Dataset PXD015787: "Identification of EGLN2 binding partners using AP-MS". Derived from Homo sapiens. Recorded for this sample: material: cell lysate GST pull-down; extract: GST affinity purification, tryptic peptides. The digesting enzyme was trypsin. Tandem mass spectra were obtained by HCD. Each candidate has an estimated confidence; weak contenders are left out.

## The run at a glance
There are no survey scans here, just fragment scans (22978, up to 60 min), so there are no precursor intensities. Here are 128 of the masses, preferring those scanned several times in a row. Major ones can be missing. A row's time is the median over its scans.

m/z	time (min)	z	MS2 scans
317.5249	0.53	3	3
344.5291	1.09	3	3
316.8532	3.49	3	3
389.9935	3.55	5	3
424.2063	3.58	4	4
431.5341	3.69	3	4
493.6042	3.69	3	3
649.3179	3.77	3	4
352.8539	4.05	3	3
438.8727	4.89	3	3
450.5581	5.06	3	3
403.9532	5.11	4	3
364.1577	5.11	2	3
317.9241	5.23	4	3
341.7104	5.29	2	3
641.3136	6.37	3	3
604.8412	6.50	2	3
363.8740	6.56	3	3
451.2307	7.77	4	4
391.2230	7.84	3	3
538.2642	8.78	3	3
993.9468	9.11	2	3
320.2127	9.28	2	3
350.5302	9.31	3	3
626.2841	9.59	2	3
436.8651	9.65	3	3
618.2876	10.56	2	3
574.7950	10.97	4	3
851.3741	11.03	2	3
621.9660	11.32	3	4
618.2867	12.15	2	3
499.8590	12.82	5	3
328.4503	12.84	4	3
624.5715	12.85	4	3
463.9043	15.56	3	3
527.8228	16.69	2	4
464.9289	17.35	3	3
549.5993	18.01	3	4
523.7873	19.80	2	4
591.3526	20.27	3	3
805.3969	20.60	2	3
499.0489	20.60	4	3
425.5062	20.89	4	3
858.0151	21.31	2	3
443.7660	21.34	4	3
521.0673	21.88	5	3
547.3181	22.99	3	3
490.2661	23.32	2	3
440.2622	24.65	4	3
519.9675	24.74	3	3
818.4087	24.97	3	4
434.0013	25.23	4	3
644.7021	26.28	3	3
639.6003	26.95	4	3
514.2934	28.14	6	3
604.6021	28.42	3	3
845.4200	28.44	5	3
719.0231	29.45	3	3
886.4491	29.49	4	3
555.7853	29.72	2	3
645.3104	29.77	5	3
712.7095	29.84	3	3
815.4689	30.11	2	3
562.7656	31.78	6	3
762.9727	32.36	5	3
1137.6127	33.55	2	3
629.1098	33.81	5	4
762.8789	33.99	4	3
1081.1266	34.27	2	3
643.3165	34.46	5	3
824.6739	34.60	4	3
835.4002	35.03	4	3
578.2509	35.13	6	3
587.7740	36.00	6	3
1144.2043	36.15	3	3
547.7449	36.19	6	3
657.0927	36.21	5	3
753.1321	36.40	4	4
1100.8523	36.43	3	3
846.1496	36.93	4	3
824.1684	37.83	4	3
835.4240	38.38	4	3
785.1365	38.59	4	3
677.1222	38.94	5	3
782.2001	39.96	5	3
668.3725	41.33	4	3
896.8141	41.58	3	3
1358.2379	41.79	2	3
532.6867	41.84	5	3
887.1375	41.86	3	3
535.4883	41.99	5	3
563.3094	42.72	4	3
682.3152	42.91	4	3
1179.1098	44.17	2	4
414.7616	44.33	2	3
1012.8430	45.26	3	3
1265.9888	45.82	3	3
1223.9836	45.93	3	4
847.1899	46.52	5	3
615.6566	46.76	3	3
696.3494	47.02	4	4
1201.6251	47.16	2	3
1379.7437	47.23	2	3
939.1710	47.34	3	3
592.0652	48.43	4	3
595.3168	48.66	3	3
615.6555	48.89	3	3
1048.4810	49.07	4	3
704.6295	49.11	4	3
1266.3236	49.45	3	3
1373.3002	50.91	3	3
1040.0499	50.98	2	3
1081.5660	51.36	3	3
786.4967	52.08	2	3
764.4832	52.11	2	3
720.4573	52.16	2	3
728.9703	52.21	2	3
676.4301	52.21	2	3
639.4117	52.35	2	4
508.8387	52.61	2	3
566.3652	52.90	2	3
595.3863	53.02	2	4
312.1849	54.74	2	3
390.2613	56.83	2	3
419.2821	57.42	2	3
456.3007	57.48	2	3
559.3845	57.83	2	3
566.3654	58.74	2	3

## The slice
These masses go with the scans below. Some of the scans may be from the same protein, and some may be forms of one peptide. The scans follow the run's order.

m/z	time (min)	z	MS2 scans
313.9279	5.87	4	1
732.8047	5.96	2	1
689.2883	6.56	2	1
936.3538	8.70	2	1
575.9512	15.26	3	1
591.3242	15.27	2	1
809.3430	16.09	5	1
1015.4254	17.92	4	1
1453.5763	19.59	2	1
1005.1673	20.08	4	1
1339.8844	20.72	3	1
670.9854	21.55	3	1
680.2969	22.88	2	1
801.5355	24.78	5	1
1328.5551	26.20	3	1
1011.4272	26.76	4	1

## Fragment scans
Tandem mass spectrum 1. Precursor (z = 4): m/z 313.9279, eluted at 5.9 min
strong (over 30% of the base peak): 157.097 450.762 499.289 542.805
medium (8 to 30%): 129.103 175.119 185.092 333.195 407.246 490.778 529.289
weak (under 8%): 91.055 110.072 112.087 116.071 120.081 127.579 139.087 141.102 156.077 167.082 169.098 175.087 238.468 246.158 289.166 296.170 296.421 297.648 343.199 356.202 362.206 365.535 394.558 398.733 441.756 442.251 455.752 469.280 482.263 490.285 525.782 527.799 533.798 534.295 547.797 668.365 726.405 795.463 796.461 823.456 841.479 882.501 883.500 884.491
What each peak is: 175.119 -> y1 +R, 246.158 -> y2 +A, 529.289 -> y4 +PW, 343.199 -> y5^2 +R, 407.246 -> y6^2 +K, 450.762 -> y7^2 +S, 499.289 -> y8^2 +P, 333.195 -> y8^3, 542.805 -> y9^2 +S, 362.206 -> y9^3, 394.558 -> y10^3 +P, 296.170 -> y10^4, 169.098 -> b2 +AP, 668.365 -> y5-NH3, 796.461 -> y6-NH3, 398.733 -> y6-NH3^2, 882.501 -> y7-H2O, 441.756 -> y7-H2O^2, 442.251 -> y7-NH3^2, 490.285 -> y8-H2O^2, 490.778 -> y8-NH3^2, 533.798 -> y9-H2O^2, 534.295 -> y9-NH3^2, 141.102 -> a2, 157.097 -> int PS-CO, 167.082 -> int PS-H2O, 185.092 -> int PS, 112.087 -> R-NH3 immonium, 296.421 -> y10^4+i
Interpretation: APSPSKRPWAR
Chance of being right: 0.99
From: Prolyl hydroxylase EGLN2 (EGLN2, Q96KS0)

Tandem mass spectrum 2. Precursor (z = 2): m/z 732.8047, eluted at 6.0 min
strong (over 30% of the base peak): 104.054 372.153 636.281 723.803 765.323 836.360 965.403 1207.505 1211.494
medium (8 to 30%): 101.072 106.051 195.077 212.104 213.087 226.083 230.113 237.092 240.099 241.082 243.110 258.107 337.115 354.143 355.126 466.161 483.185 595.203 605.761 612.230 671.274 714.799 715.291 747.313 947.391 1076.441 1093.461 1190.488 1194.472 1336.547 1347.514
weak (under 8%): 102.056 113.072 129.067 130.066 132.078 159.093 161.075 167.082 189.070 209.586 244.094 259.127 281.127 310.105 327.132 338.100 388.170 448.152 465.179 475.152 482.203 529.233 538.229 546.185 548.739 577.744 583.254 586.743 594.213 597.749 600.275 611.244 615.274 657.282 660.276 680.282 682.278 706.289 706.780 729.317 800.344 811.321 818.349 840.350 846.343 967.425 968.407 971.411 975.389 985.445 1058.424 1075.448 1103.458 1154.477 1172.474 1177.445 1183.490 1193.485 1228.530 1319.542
What each peak is: 106.051 -> y1 +S, 237.092 -> y2 +M, 636.281 -> y6, 765.323 -> y7 +E, 836.360 -> y8 +A, 965.403 -> y9 +E, 1093.461 -> y10 +Q, 1207.505 -> y11 +N, 1336.547 -> y12 +E, 258.107 -> b2 +QE, 372.153 -> b3 +N, 985.445 -> b8, 1228.530 -> b11 +EGG, 680.282 -> b12^2 +M, 747.313 -> y7-H2O, 818.349 -> y8-H2O, 947.391 -> y9-H2O, 1075.448 -> y10-H2O, 1076.441 -> y10-NH3, 538.229 -> y10-H2O^2, 1190.488 -> y11-NH3, 240.099 -> b2-H2O, 241.082 -> b2-NH3, 354.143 -> b3-H2O, 355.126 -> b3-NH3, 482.203 -> b4-H2O, 483.185 -> b4-NH3, 611.244 -> b5-H2O, 612.230 -> b5-NH3, 682.278 -> b6-H2O, 811.321 -> b7-H2O, 967.425 -> b8-H2O, 968.407 -> b8-NH3, 548.739 -> b9-H2O^2, 1154.477 -> b10-NH3, 577.744 -> b10-NH3^2, 1211.494 -> b11-NH3, 605.761 -> b11-H2O^2, 671.274 -> b12-H2O^2, 101.072 -> a1, 230.113 -> a2, 723.803 -> precursor-H2O^2, 161.075 -> int GM-CO, 189.070 -> int GM, 226.083 -> int EN-H2O, 243.110 -> int NQ, 244.094 -> int EN, 102.056 -> E immonium, 104.054 -> M immonium
Interpretation: QENQEAEREGGMS
Chance of being right: 0.99
From: Prolyl hydroxylase EGLN2 (EGLN2, Q96KS0)

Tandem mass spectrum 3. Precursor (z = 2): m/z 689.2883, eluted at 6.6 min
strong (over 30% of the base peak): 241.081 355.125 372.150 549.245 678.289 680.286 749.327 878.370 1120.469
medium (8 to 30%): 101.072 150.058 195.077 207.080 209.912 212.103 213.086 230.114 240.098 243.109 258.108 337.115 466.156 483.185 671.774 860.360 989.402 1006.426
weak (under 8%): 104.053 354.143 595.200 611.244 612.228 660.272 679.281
Against scan 2, this peptide measures about 87.03 Da lighter. Recurring here: that scan's b2 and b3. Moved by the same mass: that scan's y2 to 150.058 (y1 here), y6 to 549.245 (y5 here), y7 to 678.289 (y6 here), y8 to 749.327 (y7 here), y9 to 878.370 (y8 here).
What each peak is: 150.058 -> y1 +M, 207.080 -> y2 +G, 549.245 -> y5 +REG, 678.289 -> y6 +E, 749.327 -> y7 +A, 878.370 -> y8 +E, 1006.426 -> y9 +Q, 1120.469 -> y10 +N, 258.108 -> b2 +QE, 372.150 -> b3 +N, 660.272 -> y6-H2O, 860.360 -> y8-H2O, 989.402 -> y9-NH3, 240.098 -> b2-H2O, 241.081 -> b2-NH3, 354.143 -> b3-H2O, 355.125 -> b3-NH3, 483.185 -> b4-NH3, 611.244 -> b5-H2O, 612.228 -> b5-NH3, 101.072 -> a1, 230.114 -> a2, 680.286 -> precursor-H2O^2, 243.109 -> int NQ, 104.053 -> M immonium
Interpretation: QENQEAEREGGM
Chance of being right: 0.99
From: Prolyl hydroxylase EGLN2 (EGLN2, Q96KS0)

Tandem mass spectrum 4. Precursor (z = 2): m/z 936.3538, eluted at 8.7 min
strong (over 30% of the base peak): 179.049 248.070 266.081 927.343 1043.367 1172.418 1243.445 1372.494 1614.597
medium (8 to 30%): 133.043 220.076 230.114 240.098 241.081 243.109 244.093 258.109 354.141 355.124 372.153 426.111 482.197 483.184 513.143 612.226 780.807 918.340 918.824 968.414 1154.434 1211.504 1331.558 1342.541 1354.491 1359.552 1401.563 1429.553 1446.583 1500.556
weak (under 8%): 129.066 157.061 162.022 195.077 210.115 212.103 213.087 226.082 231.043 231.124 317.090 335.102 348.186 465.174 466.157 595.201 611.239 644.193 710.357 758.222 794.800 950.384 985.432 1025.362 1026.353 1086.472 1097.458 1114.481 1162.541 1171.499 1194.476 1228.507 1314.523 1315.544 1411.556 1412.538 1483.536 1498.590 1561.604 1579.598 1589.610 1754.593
Against scan 2, this peptide measures about 407.10 Da heavier. Recurring here: that scan's b2, b3, b8 and b11. Moved by the same mass: scan 2's y1 to 513.143 (y4 here), y2 to 644.193 (y5 here), y6 to 1043.367 (y9 here), y7 to 1172.418 (y10 here), y8 to 1243.445 (y11 here).
What each peak is: 179.049 -> y1 +C[+57.0215], 266.081 -> y2 +S, 426.111 -> y3 +C[+57.0215], 513.143 -> y4 +S, 644.193 -> y5 +M, 758.222 -> y7 +GG, 1043.367 -> y9 +RE, 1172.418 -> y10 +E, 1243.445 -> y11 +A, 1372.494 -> y12 +E, 1500.556 -> y13 +Q, 1614.597 -> y14 +N, 258.109 -> b2 +QE, 372.153 -> b3 +N, 985.432 -> b8, 1114.481 -> b9 +E, 1171.499 -> b10 +G, 1228.507 -> b11 +G, 1359.552 -> b12 +M, 1446.583 -> b13 +S, 248.070 -> y2-H2O, 1025.362 -> y9-H2O, 1026.353 -> y9-NH3, 1354.491 -> y12-H2O, 1483.536 -> y13-NH3, 240.098 -> b2-H2O, 241.081 -> b2-NH3, 354.141 -> b3-H2O, 355.124 -> b3-NH3, 482.197 -> b4-H2O, 483.184 -> b4-NH3, 611.239 -> b5-H2O, 612.226 -> b5-NH3, 968.414 -> b8-NH3, 1097.458 -> b9-NH3, 1211.504 -> b11-NH3, 1342.541 -> b12-NH3, 1429.553 -> b13-NH3, 1589.610 -> b14-NH3, 794.800 -> b14-H2O^2, 230.114 -> a2, 1331.558 -> a12, 927.343 -> precursor-H2O^2, 226.082 -> int EN-H2O, 243.109 -> int NQ, 244.093 -> int EN, 317.090 -> int SC[+57.0215]S-H2O, 335.102 -> int SC[+57.0215]S, 133.043 -> C(cam) immonium
Interpretation: QENQEAEREGGMSC[+57.0215]SC[+57.0215]
Chance of being right: 0.99
From: Prolyl hydroxylase EGLN2 (EGLN2, Q96KS0)

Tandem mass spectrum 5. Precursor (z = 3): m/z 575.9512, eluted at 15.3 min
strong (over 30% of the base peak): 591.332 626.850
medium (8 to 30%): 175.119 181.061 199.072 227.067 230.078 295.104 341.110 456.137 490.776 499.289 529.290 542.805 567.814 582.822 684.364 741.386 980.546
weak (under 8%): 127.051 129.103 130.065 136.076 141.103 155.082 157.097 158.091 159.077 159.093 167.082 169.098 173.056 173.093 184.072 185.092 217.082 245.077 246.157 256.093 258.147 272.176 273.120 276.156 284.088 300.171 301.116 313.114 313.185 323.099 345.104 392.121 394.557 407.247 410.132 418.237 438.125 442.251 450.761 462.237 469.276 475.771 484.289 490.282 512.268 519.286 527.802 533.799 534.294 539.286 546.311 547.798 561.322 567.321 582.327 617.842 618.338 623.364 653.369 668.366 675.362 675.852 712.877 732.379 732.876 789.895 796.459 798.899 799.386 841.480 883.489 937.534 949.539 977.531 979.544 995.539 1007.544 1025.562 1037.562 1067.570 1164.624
Relative to scan 1, the neutral mass is about 473.15 Da heavier. Recurring here: scan 1's y1, y2, y4, y6^2, y7^2, y8^2 and y9^2.
What each peak is: 175.119 -> y1 +R, 246.157 -> y2 +A, 529.290 -> y4 +PW, 407.247 -> y6^2 +KR, 450.761 -> y7^2 +S, 499.289 -> y8^2 +P, 542.805 -> y9^2 +S, 591.332 -> y10^2 +P, 626.850 -> y11^2 +A, 684.364 -> y12^2 +D, 712.877 -> y13^2 +G, 741.386 -> y14^2 +G, 798.899 -> y15^2 +D, 245.077 -> b2 +ED, 158.091 -> y1-NH3, 512.268 -> y4-NH3, 668.366 -> y5-NH3, 796.459 -> y6-NH3, 883.489 -> y7-NH3, 442.251 -> y7-NH3^2, 980.546 -> y8-NH3, 490.282 -> y8-H2O^2, 490.776 -> y8-NH3^2, 1067.570 -> y9-NH3, 533.799 -> y9-H2O^2, 534.294 -> y9-NH3^2, 1164.624 -> y10-NH3, 582.327 -> y10-H2O^2, 582.822 -> y10-NH3^2, 617.842 -> y11-H2O^2, 618.338 -> y11-NH3^2, 675.362 -> y12-H2O^2, 675.852 -> y12-NH3^2, 732.379 -> y14-H2O^2, 732.876 -> y14-NH3^2, 789.895 -> y15-H2O^2, 227.067 -> b2-H2O, 284.088 -> b3-H2O, 341.110 -> b4-H2O, 456.137 -> b5-H2O, 217.082 -> a2, 141.103 -> int AP-CO, 157.097 -> int PS-CO, 167.082 -> int PS-H2O, 169.098 -> int AP, 173.056 -> int DG, 185.092 -> int PS, 230.078 -> int DGG, 301.116 -> int GGDA, 345.104 -> int DGGD, 159.093 -> W immonium
Interpretation: EDGGDAPSPSKRPWAR
Chance of being right: 0.99
From: Prolyl hydroxylase EGLN2 (EGLN2, Q96KS0)

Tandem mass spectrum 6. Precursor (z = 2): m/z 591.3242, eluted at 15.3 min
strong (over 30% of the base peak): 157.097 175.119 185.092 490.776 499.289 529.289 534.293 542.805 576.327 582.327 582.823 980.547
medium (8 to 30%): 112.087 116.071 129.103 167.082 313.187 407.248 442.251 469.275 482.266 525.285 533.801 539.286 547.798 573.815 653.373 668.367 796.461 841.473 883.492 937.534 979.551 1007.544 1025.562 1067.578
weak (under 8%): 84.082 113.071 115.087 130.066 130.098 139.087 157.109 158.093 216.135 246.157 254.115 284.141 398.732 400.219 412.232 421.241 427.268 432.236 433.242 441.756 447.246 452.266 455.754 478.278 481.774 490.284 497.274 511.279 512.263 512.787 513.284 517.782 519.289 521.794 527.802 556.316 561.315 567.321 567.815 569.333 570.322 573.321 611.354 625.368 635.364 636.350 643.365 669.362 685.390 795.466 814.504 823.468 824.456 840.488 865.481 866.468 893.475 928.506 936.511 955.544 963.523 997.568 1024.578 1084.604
Against scan 1, this peptide measures about 71.05 Da lighter. The peaks in common include scan 1's y1, y2, y4, y6^2, y8^2 and y9^2.
What each peak is: 175.119 -> y1 +R, 246.157 -> y2 +A, 432.236 -> y3 +W, 529.289 -> y4 +P, 685.390 -> y5 +R, 407.248 -> y6^2 +K, 997.568 -> y8 +PS, 499.289 -> y8^2, 1084.604 -> y9 +S, 542.805 -> y9^2, 185.092 -> b2 +PS, 497.274 -> b5 +PSK, 653.373 -> b6 +R, 936.511 -> b8 +PW, 1007.544 -> b9 +A, 157.109 -> y1-H2O, 158.093 -> y1-NH3, 511.279 -> y4-H2O, 512.263 -> y4-NH3, 668.367 -> y5-NH3, 796.461 -> y6-NH3, 398.732 -> y6-NH3^2, 883.492 -> y7-NH3, 441.756 -> y7-H2O^2, 442.251 -> y7-NH3^2, 980.547 -> y8-NH3, 490.284 -> y8-H2O^2, 490.776 -> y8-NH3^2, 1067.578 -> y9-NH3, 533.801 -> y9-H2O^2, 534.293 -> y9-NH3^2, 167.082 -> b2-H2O, 635.364 -> b6-H2O, 636.350 -> b6-NH3, 157.097 -> a2, 469.275 -> a5, 979.551 -> a9, 582.327 -> precursor-H2O^2, 582.823 -> precursor-NH3^2, 216.135 -> int SK, 284.141 -> int PW, 313.187 -> int PSK, 400.219 -> int SPSK, 84.082 -> K-NH3 immonium, 112.087 -> R-NH3 immonium
Interpretation: PSPSKRPWAR
Chance of being right: 0.90
From: Prolyl hydroxylase EGLN2 (EGLN2, Q96KS0)

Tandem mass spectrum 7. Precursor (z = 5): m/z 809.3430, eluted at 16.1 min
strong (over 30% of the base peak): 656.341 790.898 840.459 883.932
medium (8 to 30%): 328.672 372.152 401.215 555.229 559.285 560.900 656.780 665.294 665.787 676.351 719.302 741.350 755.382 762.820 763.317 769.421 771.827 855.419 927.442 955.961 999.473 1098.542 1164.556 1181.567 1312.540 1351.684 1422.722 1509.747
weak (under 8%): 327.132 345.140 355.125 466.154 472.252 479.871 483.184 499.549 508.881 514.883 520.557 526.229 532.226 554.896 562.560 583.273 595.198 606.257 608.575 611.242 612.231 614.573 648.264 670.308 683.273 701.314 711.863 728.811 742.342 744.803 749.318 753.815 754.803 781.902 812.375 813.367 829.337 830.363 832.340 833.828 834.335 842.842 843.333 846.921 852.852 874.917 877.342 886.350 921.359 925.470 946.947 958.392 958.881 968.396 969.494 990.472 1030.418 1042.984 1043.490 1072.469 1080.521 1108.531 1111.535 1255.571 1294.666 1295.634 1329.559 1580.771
What each peak is: 401.215 -> y3 +PER, 472.252 -> y4 +A, 559.285 -> y5 +S, 656.341 -> y6 +P, 328.672 -> y6^2, 769.421 -> y7 +L, 840.459 -> y8 +A, 969.494 -> y9 +E, 1098.542 -> y10 +E, 372.152 -> b3 +QEN, 829.337 -> b7, 355.125 -> b3-NH3, 483.184 -> b4-NH3, 611.242 -> b5-H2O, 612.231 -> b5-NH3, 345.140 -> int SGEA
Interpretation: QENQEAERE[+57.0215]GGMSC[+57.0215]SC[+57.0215]SSGSGEASAGLMEEALPSAPER
Chance of being right: 0.10
Close rivals: QENQEAE[+57.0215]REGGMSC[+57.0215]SC[+57.0215]SSGSGEASAGLMEEALPSAPER (0.10); QENQEAEREGGMSC[+57.0215]SC[+57.0215]SSGSGE[+57.0215]ASAGLMEEALPSAPER (0.05); QENQEAEREGGM[+57.0215]SC[+57.0215]SC[+57.0215]SSGSGEASAGLMEEALPSAPER (0.05); something unlisted (0.70)
From: Prolyl hydroxylase EGLN2 (EGLN2, Q96KS0), if the peptide is right

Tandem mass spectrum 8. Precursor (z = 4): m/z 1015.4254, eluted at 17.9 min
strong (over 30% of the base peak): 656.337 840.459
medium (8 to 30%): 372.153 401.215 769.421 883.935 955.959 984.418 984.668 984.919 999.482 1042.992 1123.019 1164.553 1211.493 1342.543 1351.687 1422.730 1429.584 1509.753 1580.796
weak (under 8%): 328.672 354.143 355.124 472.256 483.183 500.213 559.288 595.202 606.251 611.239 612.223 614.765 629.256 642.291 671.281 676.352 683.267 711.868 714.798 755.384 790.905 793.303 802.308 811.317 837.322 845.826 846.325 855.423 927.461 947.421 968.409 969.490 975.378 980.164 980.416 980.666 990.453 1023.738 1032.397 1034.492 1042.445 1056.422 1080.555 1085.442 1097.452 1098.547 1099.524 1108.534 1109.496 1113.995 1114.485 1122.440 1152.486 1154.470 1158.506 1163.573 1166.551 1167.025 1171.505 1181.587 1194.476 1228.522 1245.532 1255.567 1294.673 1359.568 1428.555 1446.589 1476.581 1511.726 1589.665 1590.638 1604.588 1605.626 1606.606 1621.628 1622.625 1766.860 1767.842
What each peak is: nothing assigned
Interpretation: unidentified

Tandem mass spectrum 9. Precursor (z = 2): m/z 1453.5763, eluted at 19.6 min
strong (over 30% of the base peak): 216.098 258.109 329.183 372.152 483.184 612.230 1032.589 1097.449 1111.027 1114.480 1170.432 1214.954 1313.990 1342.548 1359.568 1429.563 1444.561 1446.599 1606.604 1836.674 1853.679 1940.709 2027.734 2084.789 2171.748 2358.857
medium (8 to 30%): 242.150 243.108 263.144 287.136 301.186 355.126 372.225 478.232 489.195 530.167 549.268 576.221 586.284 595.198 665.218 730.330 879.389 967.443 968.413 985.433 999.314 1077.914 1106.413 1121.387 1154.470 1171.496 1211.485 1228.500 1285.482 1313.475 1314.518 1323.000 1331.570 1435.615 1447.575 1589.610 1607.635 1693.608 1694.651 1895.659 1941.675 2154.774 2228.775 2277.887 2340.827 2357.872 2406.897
Against scan 4, this peptide measures about 1034.44 Da heavier. Shared peaks include that scan's b2, b3, b8, b9, b10, b11, b12 and b13. Shifted by that mass: scan 4's y11 to 2277.887 (y23 here), y12 to 2406.897 (y24 here).
What each peak is: 263.144 -> y2 +LM, 478.232 -> y5 +SAG, 549.268 -> y6 +A, 879.389 -> y10, 2277.887 -> y23, 2406.897 -> y24 +E, 258.109 -> b2 +QE, 372.152 -> b3 +N, 985.433 -> b8, 1114.480 -> b9 +E, 1171.496 -> b10 +G, 1228.500 -> b11 +G, 1359.568 -> b12 +M, 1446.599 -> b13 +S, 1606.604 -> b14 +C[+57.0215], 1853.679 -> b16 +SC[+57.0215], 1940.709 -> b17 +S, 2027.734 -> b18 +S, 2084.789 -> b19 +G, 2357.872 -> b22 +SGE, 1214.954 -> b23^2 +A, 355.126 -> b3-NH3, 483.184 -> b4-NH3, 612.230 -> b5-NH3, 968.413 -> b8-NH3, 1097.449 -> b9-NH3, 1154.470 -> b10-NH3, 1211.485 -> b11-NH3, 1342.548 -> b12-NH3, 1429.563 -> b13-NH3, 1589.610 -> b14-NH3, 1836.674 -> b16-NH3, 2154.774 -> b20-NH3, 1106.413 -> b21-NH3^2, 2340.827 -> b22-NH3, 1170.432 -> b22-H2O^2, 1285.482 -> b25-NH3^2, 1313.475 -> b26-H2O^2, 1313.990 -> b26-NH3^2, 1331.570 -> a12, 1444.561 -> precursor-H2O^2, 216.098 -> int SAG, 242.150 -> int AGL, 243.108 -> int NQ, 287.136 -> int ASAG, 329.183 -> int SAGL, 2358.857 -> b22+i
Interpretation: QENQEAEREGGMSC[+57.0215]SC[+57.0215]SSGSGEASAGLM
Chance of being right: 0.90
From: Prolyl hydroxylase EGLN2 (EGLN2, Q96KS0)

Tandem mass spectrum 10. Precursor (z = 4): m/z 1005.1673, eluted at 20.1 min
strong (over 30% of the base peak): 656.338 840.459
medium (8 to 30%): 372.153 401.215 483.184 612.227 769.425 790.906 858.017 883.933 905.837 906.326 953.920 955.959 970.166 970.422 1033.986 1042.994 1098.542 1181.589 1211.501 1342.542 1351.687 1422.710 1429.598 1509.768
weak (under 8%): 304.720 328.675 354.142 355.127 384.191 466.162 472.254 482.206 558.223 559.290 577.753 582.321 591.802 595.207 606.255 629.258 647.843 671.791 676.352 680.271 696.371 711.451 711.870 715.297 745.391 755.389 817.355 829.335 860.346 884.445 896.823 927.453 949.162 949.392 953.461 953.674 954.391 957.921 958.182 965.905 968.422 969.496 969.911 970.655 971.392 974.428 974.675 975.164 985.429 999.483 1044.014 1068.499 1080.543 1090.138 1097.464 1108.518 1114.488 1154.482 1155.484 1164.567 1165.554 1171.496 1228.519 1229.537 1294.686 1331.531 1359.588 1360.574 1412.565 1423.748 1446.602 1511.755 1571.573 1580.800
Compared with scan 9, this peptide measures about 1111.50 Da heavier. The peaks in common include that scan's b3, b8, b9, b10 and b11.
What each peak is: 401.215 -> y3 +PER, 472.254 -> y4 +A, 559.290 -> y5 +S, 656.338 -> y6 +P, 328.675 -> y6^2, 769.425 -> y7 +L, 840.459 -> y8 +A, 969.496 -> y9 +E, 1098.542 -> y10 +E, 372.153 -> b3 +QEN, 629.258 -> b5 +QE, 829.335 -> b7 +AE, 985.429 -> b8 +R, 1114.488 -> b9 +E, 1171.496 -> b10 +G, 1228.519 -> b11 +G, 384.191 -> y3-NH3, 1080.543 -> y10-H2O, 1181.589 -> y11-CH4SO, 1351.687 -> y13-CH4SO, 1509.768 -> y15-CH4SO, 1580.800 -> y16-CH4SO, 354.142 -> b3-H2O, 355.127 -> b3-NH3, 482.206 -> b4-H2O, 483.184 -> b4-NH3, 612.227 -> b5-NH3, 968.422 -> b8-NH3, 1097.464 -> b9-NH3, 1154.482 -> b10-NH3, 1211.501 -> b11-NH3, 606.255 -> b11-NH3^2, 1155.484 -> b10-NH3+i
Interpretation: QENQEAEREGGM[+15.9949]SC[+57.0215]SC[+57.0215]SSGSGEASAGLM[+15.9949]EEALPSAPER
Chance of being right: 0.90
From: Prolyl hydroxylase EGLN2 (EGLN2, Q96KS0)

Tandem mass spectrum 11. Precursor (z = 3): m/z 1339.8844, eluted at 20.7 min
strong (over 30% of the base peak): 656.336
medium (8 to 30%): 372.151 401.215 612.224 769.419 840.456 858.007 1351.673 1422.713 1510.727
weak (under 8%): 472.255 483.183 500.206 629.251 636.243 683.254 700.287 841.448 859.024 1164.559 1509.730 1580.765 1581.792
Same neutral mass as scan 10, at another charge. Recurring here: scan 10's b3, b5, y3, y4, y6, y7 and y8.
What each peak is: 401.215 -> y3 +PER, 472.255 -> y4 +A, 656.336 -> y6 +PS, 769.419 -> y7 +L, 840.456 -> y8 +A, 372.151 -> b3 +QEN, 500.206 -> b4 +Q, 629.251 -> b5 +E, 700.287 -> b6 +A, 1422.713 -> y14-CH4SO, 483.183 -> b4-NH3, 612.224 -> b5-NH3, 683.254 -> b6-NH3
Interpretation: QENQEAEREGGM[+15.9949]SC[+57.0215]SC[+57.0215]SSGSGEASAGLM[+15.9949]EEALPSAPER
Chance of being right: 0.60
Close rivals: something unlisted (0.40)
From: Prolyl hydroxylase EGLN2 (EGLN2, Q96KS0), if the peptide is right

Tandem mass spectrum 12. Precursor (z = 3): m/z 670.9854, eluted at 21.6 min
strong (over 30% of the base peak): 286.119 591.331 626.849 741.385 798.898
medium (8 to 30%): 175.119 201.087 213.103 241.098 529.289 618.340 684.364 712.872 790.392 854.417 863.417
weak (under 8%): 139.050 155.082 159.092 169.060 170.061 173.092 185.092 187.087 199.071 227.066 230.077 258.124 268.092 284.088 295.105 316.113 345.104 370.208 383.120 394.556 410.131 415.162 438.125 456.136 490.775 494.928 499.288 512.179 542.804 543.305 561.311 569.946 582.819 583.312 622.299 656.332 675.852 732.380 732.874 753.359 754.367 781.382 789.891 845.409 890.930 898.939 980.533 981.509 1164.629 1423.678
Compared with scan 5, the neutral mass is about 285.10 Da heavier. The peaks in common include that scan's y8^2, y9^2, y10^2, y11^2, y12^2, y13^2, y14^2 and y15^2.
What each peak is: 175.119 -> y1 +R, 529.289 -> y4 +PWA, 499.288 -> y8^2, 542.804 -> y9^2 +S, 591.331 -> y10^2 +P, 626.849 -> y11^2 +A, 684.364 -> y12^2 +D, 712.872 -> y13^2 +G, 741.385 -> y14^2 +G, 798.898 -> y15^2 +D, 863.417 -> y16^2 +E, 898.939 -> y17^2 +A, 286.119 -> b2 +[+27.9949]-WA, 415.162 -> b3 +E, 490.775 -> y8-NH3^2, 1164.629 -> y10-NH3, 582.819 -> y10-NH3^2, 618.340 -> y11-NH3^2, 675.852 -> y12-NH3^2, 732.380 -> y14-H2O^2, 732.874 -> y14-NH3^2, 789.891 -> y15-H2O^2, 790.392 -> y15-NH3^2, 854.417 -> y16-H2O^2, 512.179 -> b4-H2O, 187.087 -> a1, 258.124 -> a2, 173.092 -> int AE-CO, 185.092 -> int PS, 201.087 -> int AE, 230.077 -> int DGG, 316.113 -> int AED, 345.104 -> int DGGD, 159.092 -> W immonium, 543.305 -> y9^2+i
Interpretation: [+27.9949]-WAEDGGDAPSPSKRPWAR
Chance of being right: 0.85
Close rivals: something unlisted (0.15)
From: Prolyl hydroxylase EGLN2 (EGLN2, Q96KS0)

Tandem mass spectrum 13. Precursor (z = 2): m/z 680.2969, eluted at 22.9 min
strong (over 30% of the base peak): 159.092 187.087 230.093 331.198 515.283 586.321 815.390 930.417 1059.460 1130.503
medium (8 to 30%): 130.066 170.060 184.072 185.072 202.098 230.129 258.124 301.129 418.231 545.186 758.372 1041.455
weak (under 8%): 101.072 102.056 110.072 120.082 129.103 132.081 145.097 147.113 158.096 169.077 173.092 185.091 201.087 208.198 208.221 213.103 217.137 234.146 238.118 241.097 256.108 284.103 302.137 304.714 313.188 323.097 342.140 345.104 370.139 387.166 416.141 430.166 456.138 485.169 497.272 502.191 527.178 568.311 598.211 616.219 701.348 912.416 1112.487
What each peak is: 147.113 -> y1 +K, 234.146 -> y2 +S, 331.198 -> y3 +P, 418.231 -> y4 +S, 515.283 -> y5 +P, 586.321 -> y6 +A, 701.348 -> y7 +D, 758.372 -> y8 +G, 815.390 -> y9 +G, 930.417 -> y10 +D, 1059.460 -> y11 +E, 1130.503 -> y12 +A, 230.093 -> b1 +[+43.0058]-W, 301.129 -> b2 +A, 129.103 -> y1-H2O, 313.188 -> y3-H2O, 497.272 -> y5-H2O, 568.311 -> y6-H2O, 1041.455 -> y11-H2O, 1112.487 -> y12-H2O, 202.098 -> a1, 173.092 -> int AE-CO, 185.091 -> int PS, 201.087 -> int AE, 345.104 -> int DGGD, 102.056 -> E immonium, 159.092 -> W immonium
Interpretation: [+43.0058]-WAEDGGDAPSPSK
Chance of being right: 0.85
Close rivals: something unlisted (0.15)
From: Prolyl hydroxylase EGLN2 (EGLN2, Q96KS0)

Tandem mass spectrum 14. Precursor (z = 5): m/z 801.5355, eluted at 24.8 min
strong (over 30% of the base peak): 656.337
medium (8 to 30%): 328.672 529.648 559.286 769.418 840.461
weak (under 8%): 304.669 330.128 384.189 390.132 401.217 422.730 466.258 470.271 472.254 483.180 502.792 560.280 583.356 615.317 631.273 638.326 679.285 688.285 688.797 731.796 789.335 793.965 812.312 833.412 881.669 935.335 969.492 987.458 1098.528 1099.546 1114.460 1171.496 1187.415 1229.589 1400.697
What each peak is: 401.217 -> y3 +PER, 472.254 -> y4 +A, 559.286 -> y5 +S, 656.337 -> y6 +P, 328.672 -> y6^2, 769.418 -> y7 +L, 840.461 -> y8 +A, 969.492 -> y9 +E, 1098.528 -> y10 +E, 1229.589 -> y11 +M, 1114.460 -> b9, 1171.496 -> b10 +G, 688.285 -> b12^2 +GM[+15.9949], 731.796 -> b13^2 +S, 935.335 -> b16^2 +C[+57.0215]SC[+57.0215], 1187.415 -> b22^2, 384.189 -> y3-NH3, 638.326 -> y6-H2O, 483.180 -> b4-NH3, 812.312 -> b7-NH3, 679.285 -> b12-H2O^2, 330.128 -> int EAE, 390.132 -> int MEE
Interpretation: QENQEAEREGGM[+15.9949]SC[+57.0215]SC[+57.0215]SSGSGEASAGLMEEALPSAPER at M+2
Chance of being right: 0.90
From: Prolyl hydroxylase EGLN2 (EGLN2, Q96KS0)

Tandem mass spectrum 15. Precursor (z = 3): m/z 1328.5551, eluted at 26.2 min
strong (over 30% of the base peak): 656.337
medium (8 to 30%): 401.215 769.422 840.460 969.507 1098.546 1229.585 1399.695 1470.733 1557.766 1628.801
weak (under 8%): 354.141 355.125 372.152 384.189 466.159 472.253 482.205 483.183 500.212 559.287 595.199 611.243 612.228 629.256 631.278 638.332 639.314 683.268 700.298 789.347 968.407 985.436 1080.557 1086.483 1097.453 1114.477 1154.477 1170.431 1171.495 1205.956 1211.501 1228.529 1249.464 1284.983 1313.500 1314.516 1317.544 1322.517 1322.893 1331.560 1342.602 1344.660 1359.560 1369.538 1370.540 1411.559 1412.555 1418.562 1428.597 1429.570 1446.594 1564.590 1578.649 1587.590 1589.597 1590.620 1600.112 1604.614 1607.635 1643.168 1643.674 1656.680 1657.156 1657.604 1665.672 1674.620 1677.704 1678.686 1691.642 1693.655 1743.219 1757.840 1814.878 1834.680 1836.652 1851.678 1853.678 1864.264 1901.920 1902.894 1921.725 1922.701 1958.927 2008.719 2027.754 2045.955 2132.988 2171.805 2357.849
Compared with scan 10, this peptide measures about 34.00 Da lighter. The peaks in common include scan 10's y3, y4, y5, y6, y7, y8, y9 and y10.
What each peak is: 401.215 -> y3 +PER, 472.253 -> y4 +A, 559.287 -> y5 +S, 656.337 -> y6 +P, 769.422 -> y7 +L, 840.460 -> y8 +A, 969.507 -> y9 +E, 1098.546 -> y10 +E, 1229.585 -> y11 +M, 1399.695 -> y13 +GL, 1470.733 -> y14 +A, 1557.766 -> y15 +S, 1628.801 -> y16 +A, 1757.840 -> y17 +E, 1814.878 -> y18 +G, 1901.920 -> y19 +S, 1958.927 -> y20 +G, 2045.955 -> y21 +S, 2132.988 -> y22 +S, 372.152 -> b3 +QEN, 500.212 -> b4 +Q, 629.256 -> b5 +E, 700.298 -> b6 +A, 985.436 -> b8 +ER, 1114.477 -> b9 +E, 1171.495 -> b10 +G, 1228.529 -> b11 +G, 1604.614 -> b14 +M[+15.9949]S[-18.0106]C[+57.0215], 1691.642 -> b15 +S, 1851.678 -> b16 +C[+57.0215], 384.189 -> y3-NH3, 638.332 -> y6-H2O, 639.314 -> y6-NH3, 354.141 -> b3-H2O, 355.125 -> b3-NH3, 482.205 -> b4-H2O, 483.183 -> b4-NH3, 611.243 -> b5-H2O, 612.228 -> b5-NH3, 683.268 -> b6-NH3, 968.407 -> b8-NH3, 1097.453 -> b9-NH3, 1154.477 -> b10-NH3, 1211.501 -> b11-NH3, 1587.590 -> b14-NH3, 1674.620 -> b15-NH3, 2008.719 -> b18-NH3, 1369.538 -> b27-NH3^2, 1086.483 -> a9, 1322.893 -> precursor-NH3^3
Interpretation: QENQEAEREGGM[+15.9949]S[-18.0106]C[+57.0215]SC[+57.0215]SSGSGEASAGLMEEALPSAPER
Chance of being right: 0.75
Close rivals: QENQEAEREGGM[+15.9949]SC[+57.0215]S[-18.0106]C[+57.0215]SSGSGEASAGLMEEALPSAPER (0.10)
From: Prolyl hydroxylase EGLN2 (EGLN2, Q96KS0)

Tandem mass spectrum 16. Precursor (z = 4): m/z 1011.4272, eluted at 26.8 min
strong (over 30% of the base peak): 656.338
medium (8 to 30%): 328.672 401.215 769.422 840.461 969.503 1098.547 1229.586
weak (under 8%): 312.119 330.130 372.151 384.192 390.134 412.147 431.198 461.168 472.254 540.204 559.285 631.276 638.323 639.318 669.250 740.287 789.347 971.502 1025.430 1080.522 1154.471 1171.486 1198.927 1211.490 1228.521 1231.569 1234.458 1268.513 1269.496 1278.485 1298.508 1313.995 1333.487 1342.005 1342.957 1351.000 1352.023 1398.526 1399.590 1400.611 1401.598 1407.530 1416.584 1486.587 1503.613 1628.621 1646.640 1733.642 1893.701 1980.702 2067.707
What each peak is: 401.215 -> y3 +PER, 472.254 -> y4 +A, 559.285 -> y5 +S, 656.338 -> y6 +P, 328.672 -> y6^2, 769.422 -> y7 +L, 840.461 -> y8 +A, 969.503 -> y9 +E, 1098.547 -> y10 +E, 1229.586 -> y11 +M, 1228.521 -> b10, 1416.584 -> b12 +GM, 1503.613 -> b13 +S, 384.192 -> y3-NH3, 638.323 -> y6-H2O, 412.147 -> b3-NH3, 540.204 -> b4-NH3, 669.250 -> b5-NH3, 740.287 -> b6-NH3, 1025.430 -> b8-NH3, 1154.471 -> b9-NH3, 1211.490 -> b10-NH3, 1268.513 -> b11-NH3, 1486.587 -> b13-NH3, 1733.642 -> b15-NH3, 1980.702 -> b17-NH3, 1234.458 -> b23-H2O^2, 1313.995 -> b25-NH3^2, 1342.005 -> b26-H2O^2, 1628.621 -> b31-H2O^2, 312.119 -> int EAE-H2O, 330.130 -> int EAE, 372.151 -> int NQE, 390.134 -> int MEE, 431.198 -> int GLME, 461.168 -> int MEEA
Interpretation: QE[+57.0215]NQEAEREGGMSC[+57.0215]SC[+57.0215]SSGSGEASAGLMEEALPSAPER
Chance of being right: 0.25
Close rivals: [+57.0215]-QENQEAEREGGMSC[+57.0215]SC[+57.0215]SSGSGEASAGLMEEALPSAPER (0.10); something unlisted (0.65)
From: Prolyl hydroxylase EGLN2 (EGLN2, Q96KS0), if the peptide is right

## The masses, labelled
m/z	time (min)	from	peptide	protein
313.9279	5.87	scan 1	APSPSKRPWAR	EGLN2
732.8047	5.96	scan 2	QENQEAEREGGMS	EGLN2
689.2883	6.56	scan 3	QENQEAEREGGM	EGLN2
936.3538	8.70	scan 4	QENQEAEREGGMSC[+57.0215]SC[+57.0215]	EGLN2
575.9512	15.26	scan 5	EDGGDAPSPSKRPWAR	EGLN2
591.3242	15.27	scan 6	PSPSKRPWAR	EGLN2
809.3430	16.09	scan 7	QENQEAERE[+57.0215]GGMSC[+57.0215]SC[+57.0215]SSGSGEASAGLMEEALPSAPER (only a guess)	EGLN2, if the peptide is right
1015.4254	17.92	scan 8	not assigned	-
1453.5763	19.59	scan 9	QENQEAEREGGMSC[+57.0215]SC[+57.0215]SSGSGEASAGLM	EGLN2
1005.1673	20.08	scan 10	QENQEAEREGGM[+15.9949]SC[+57.0215]SC[+57.0215]SSGSGEASAGLM[+15.9949]EEALPSAPER	EGLN2
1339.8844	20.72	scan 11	QENQEAEREGGM[+15.9949]SC[+57.0215]SC[+57.0215]SSGSGEASAGLM[+15.9949]EEALPSAPER (uncertain)	EGLN2, if the peptide is right
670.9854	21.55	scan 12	[+27.9949]-WAEDGGDAPSPSKRPWAR	EGLN2
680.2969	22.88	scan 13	[+43.0058]-WAEDGGDAPSPSK	EGLN2
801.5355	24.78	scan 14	QENQEAEREGGM[+15.9949]SC[+57.0215]SC[+57.0215]SSGSGEASAGLMEEALPSAPER at M+2	EGLN2
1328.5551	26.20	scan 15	QENQEAEREGGM[+15.9949]S[-18.0106]C[+57.0215]SC[+57.0215]SSGSGEASAGLMEEALPSAPER (site uncertain)	EGLN2
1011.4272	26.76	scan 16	QE[+57.0215]NQEAEREGGMSC[+57.0215]SC[+57.0215]SSGSGEASAGLMEEALPSAPER (only a guess)	EGLN2, if the peptide is right

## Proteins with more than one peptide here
- Scans 1, 2, 3, 4, 5, 6, 9, 10, 12, 13, 14 and 15: 10 peptides of Prolyl hydroxylase EGLN2 (EGLN2, Q96KS0). These scans cover residues 121-176 of its 407 residues. Scans 7, 11 and 16 may belong here too.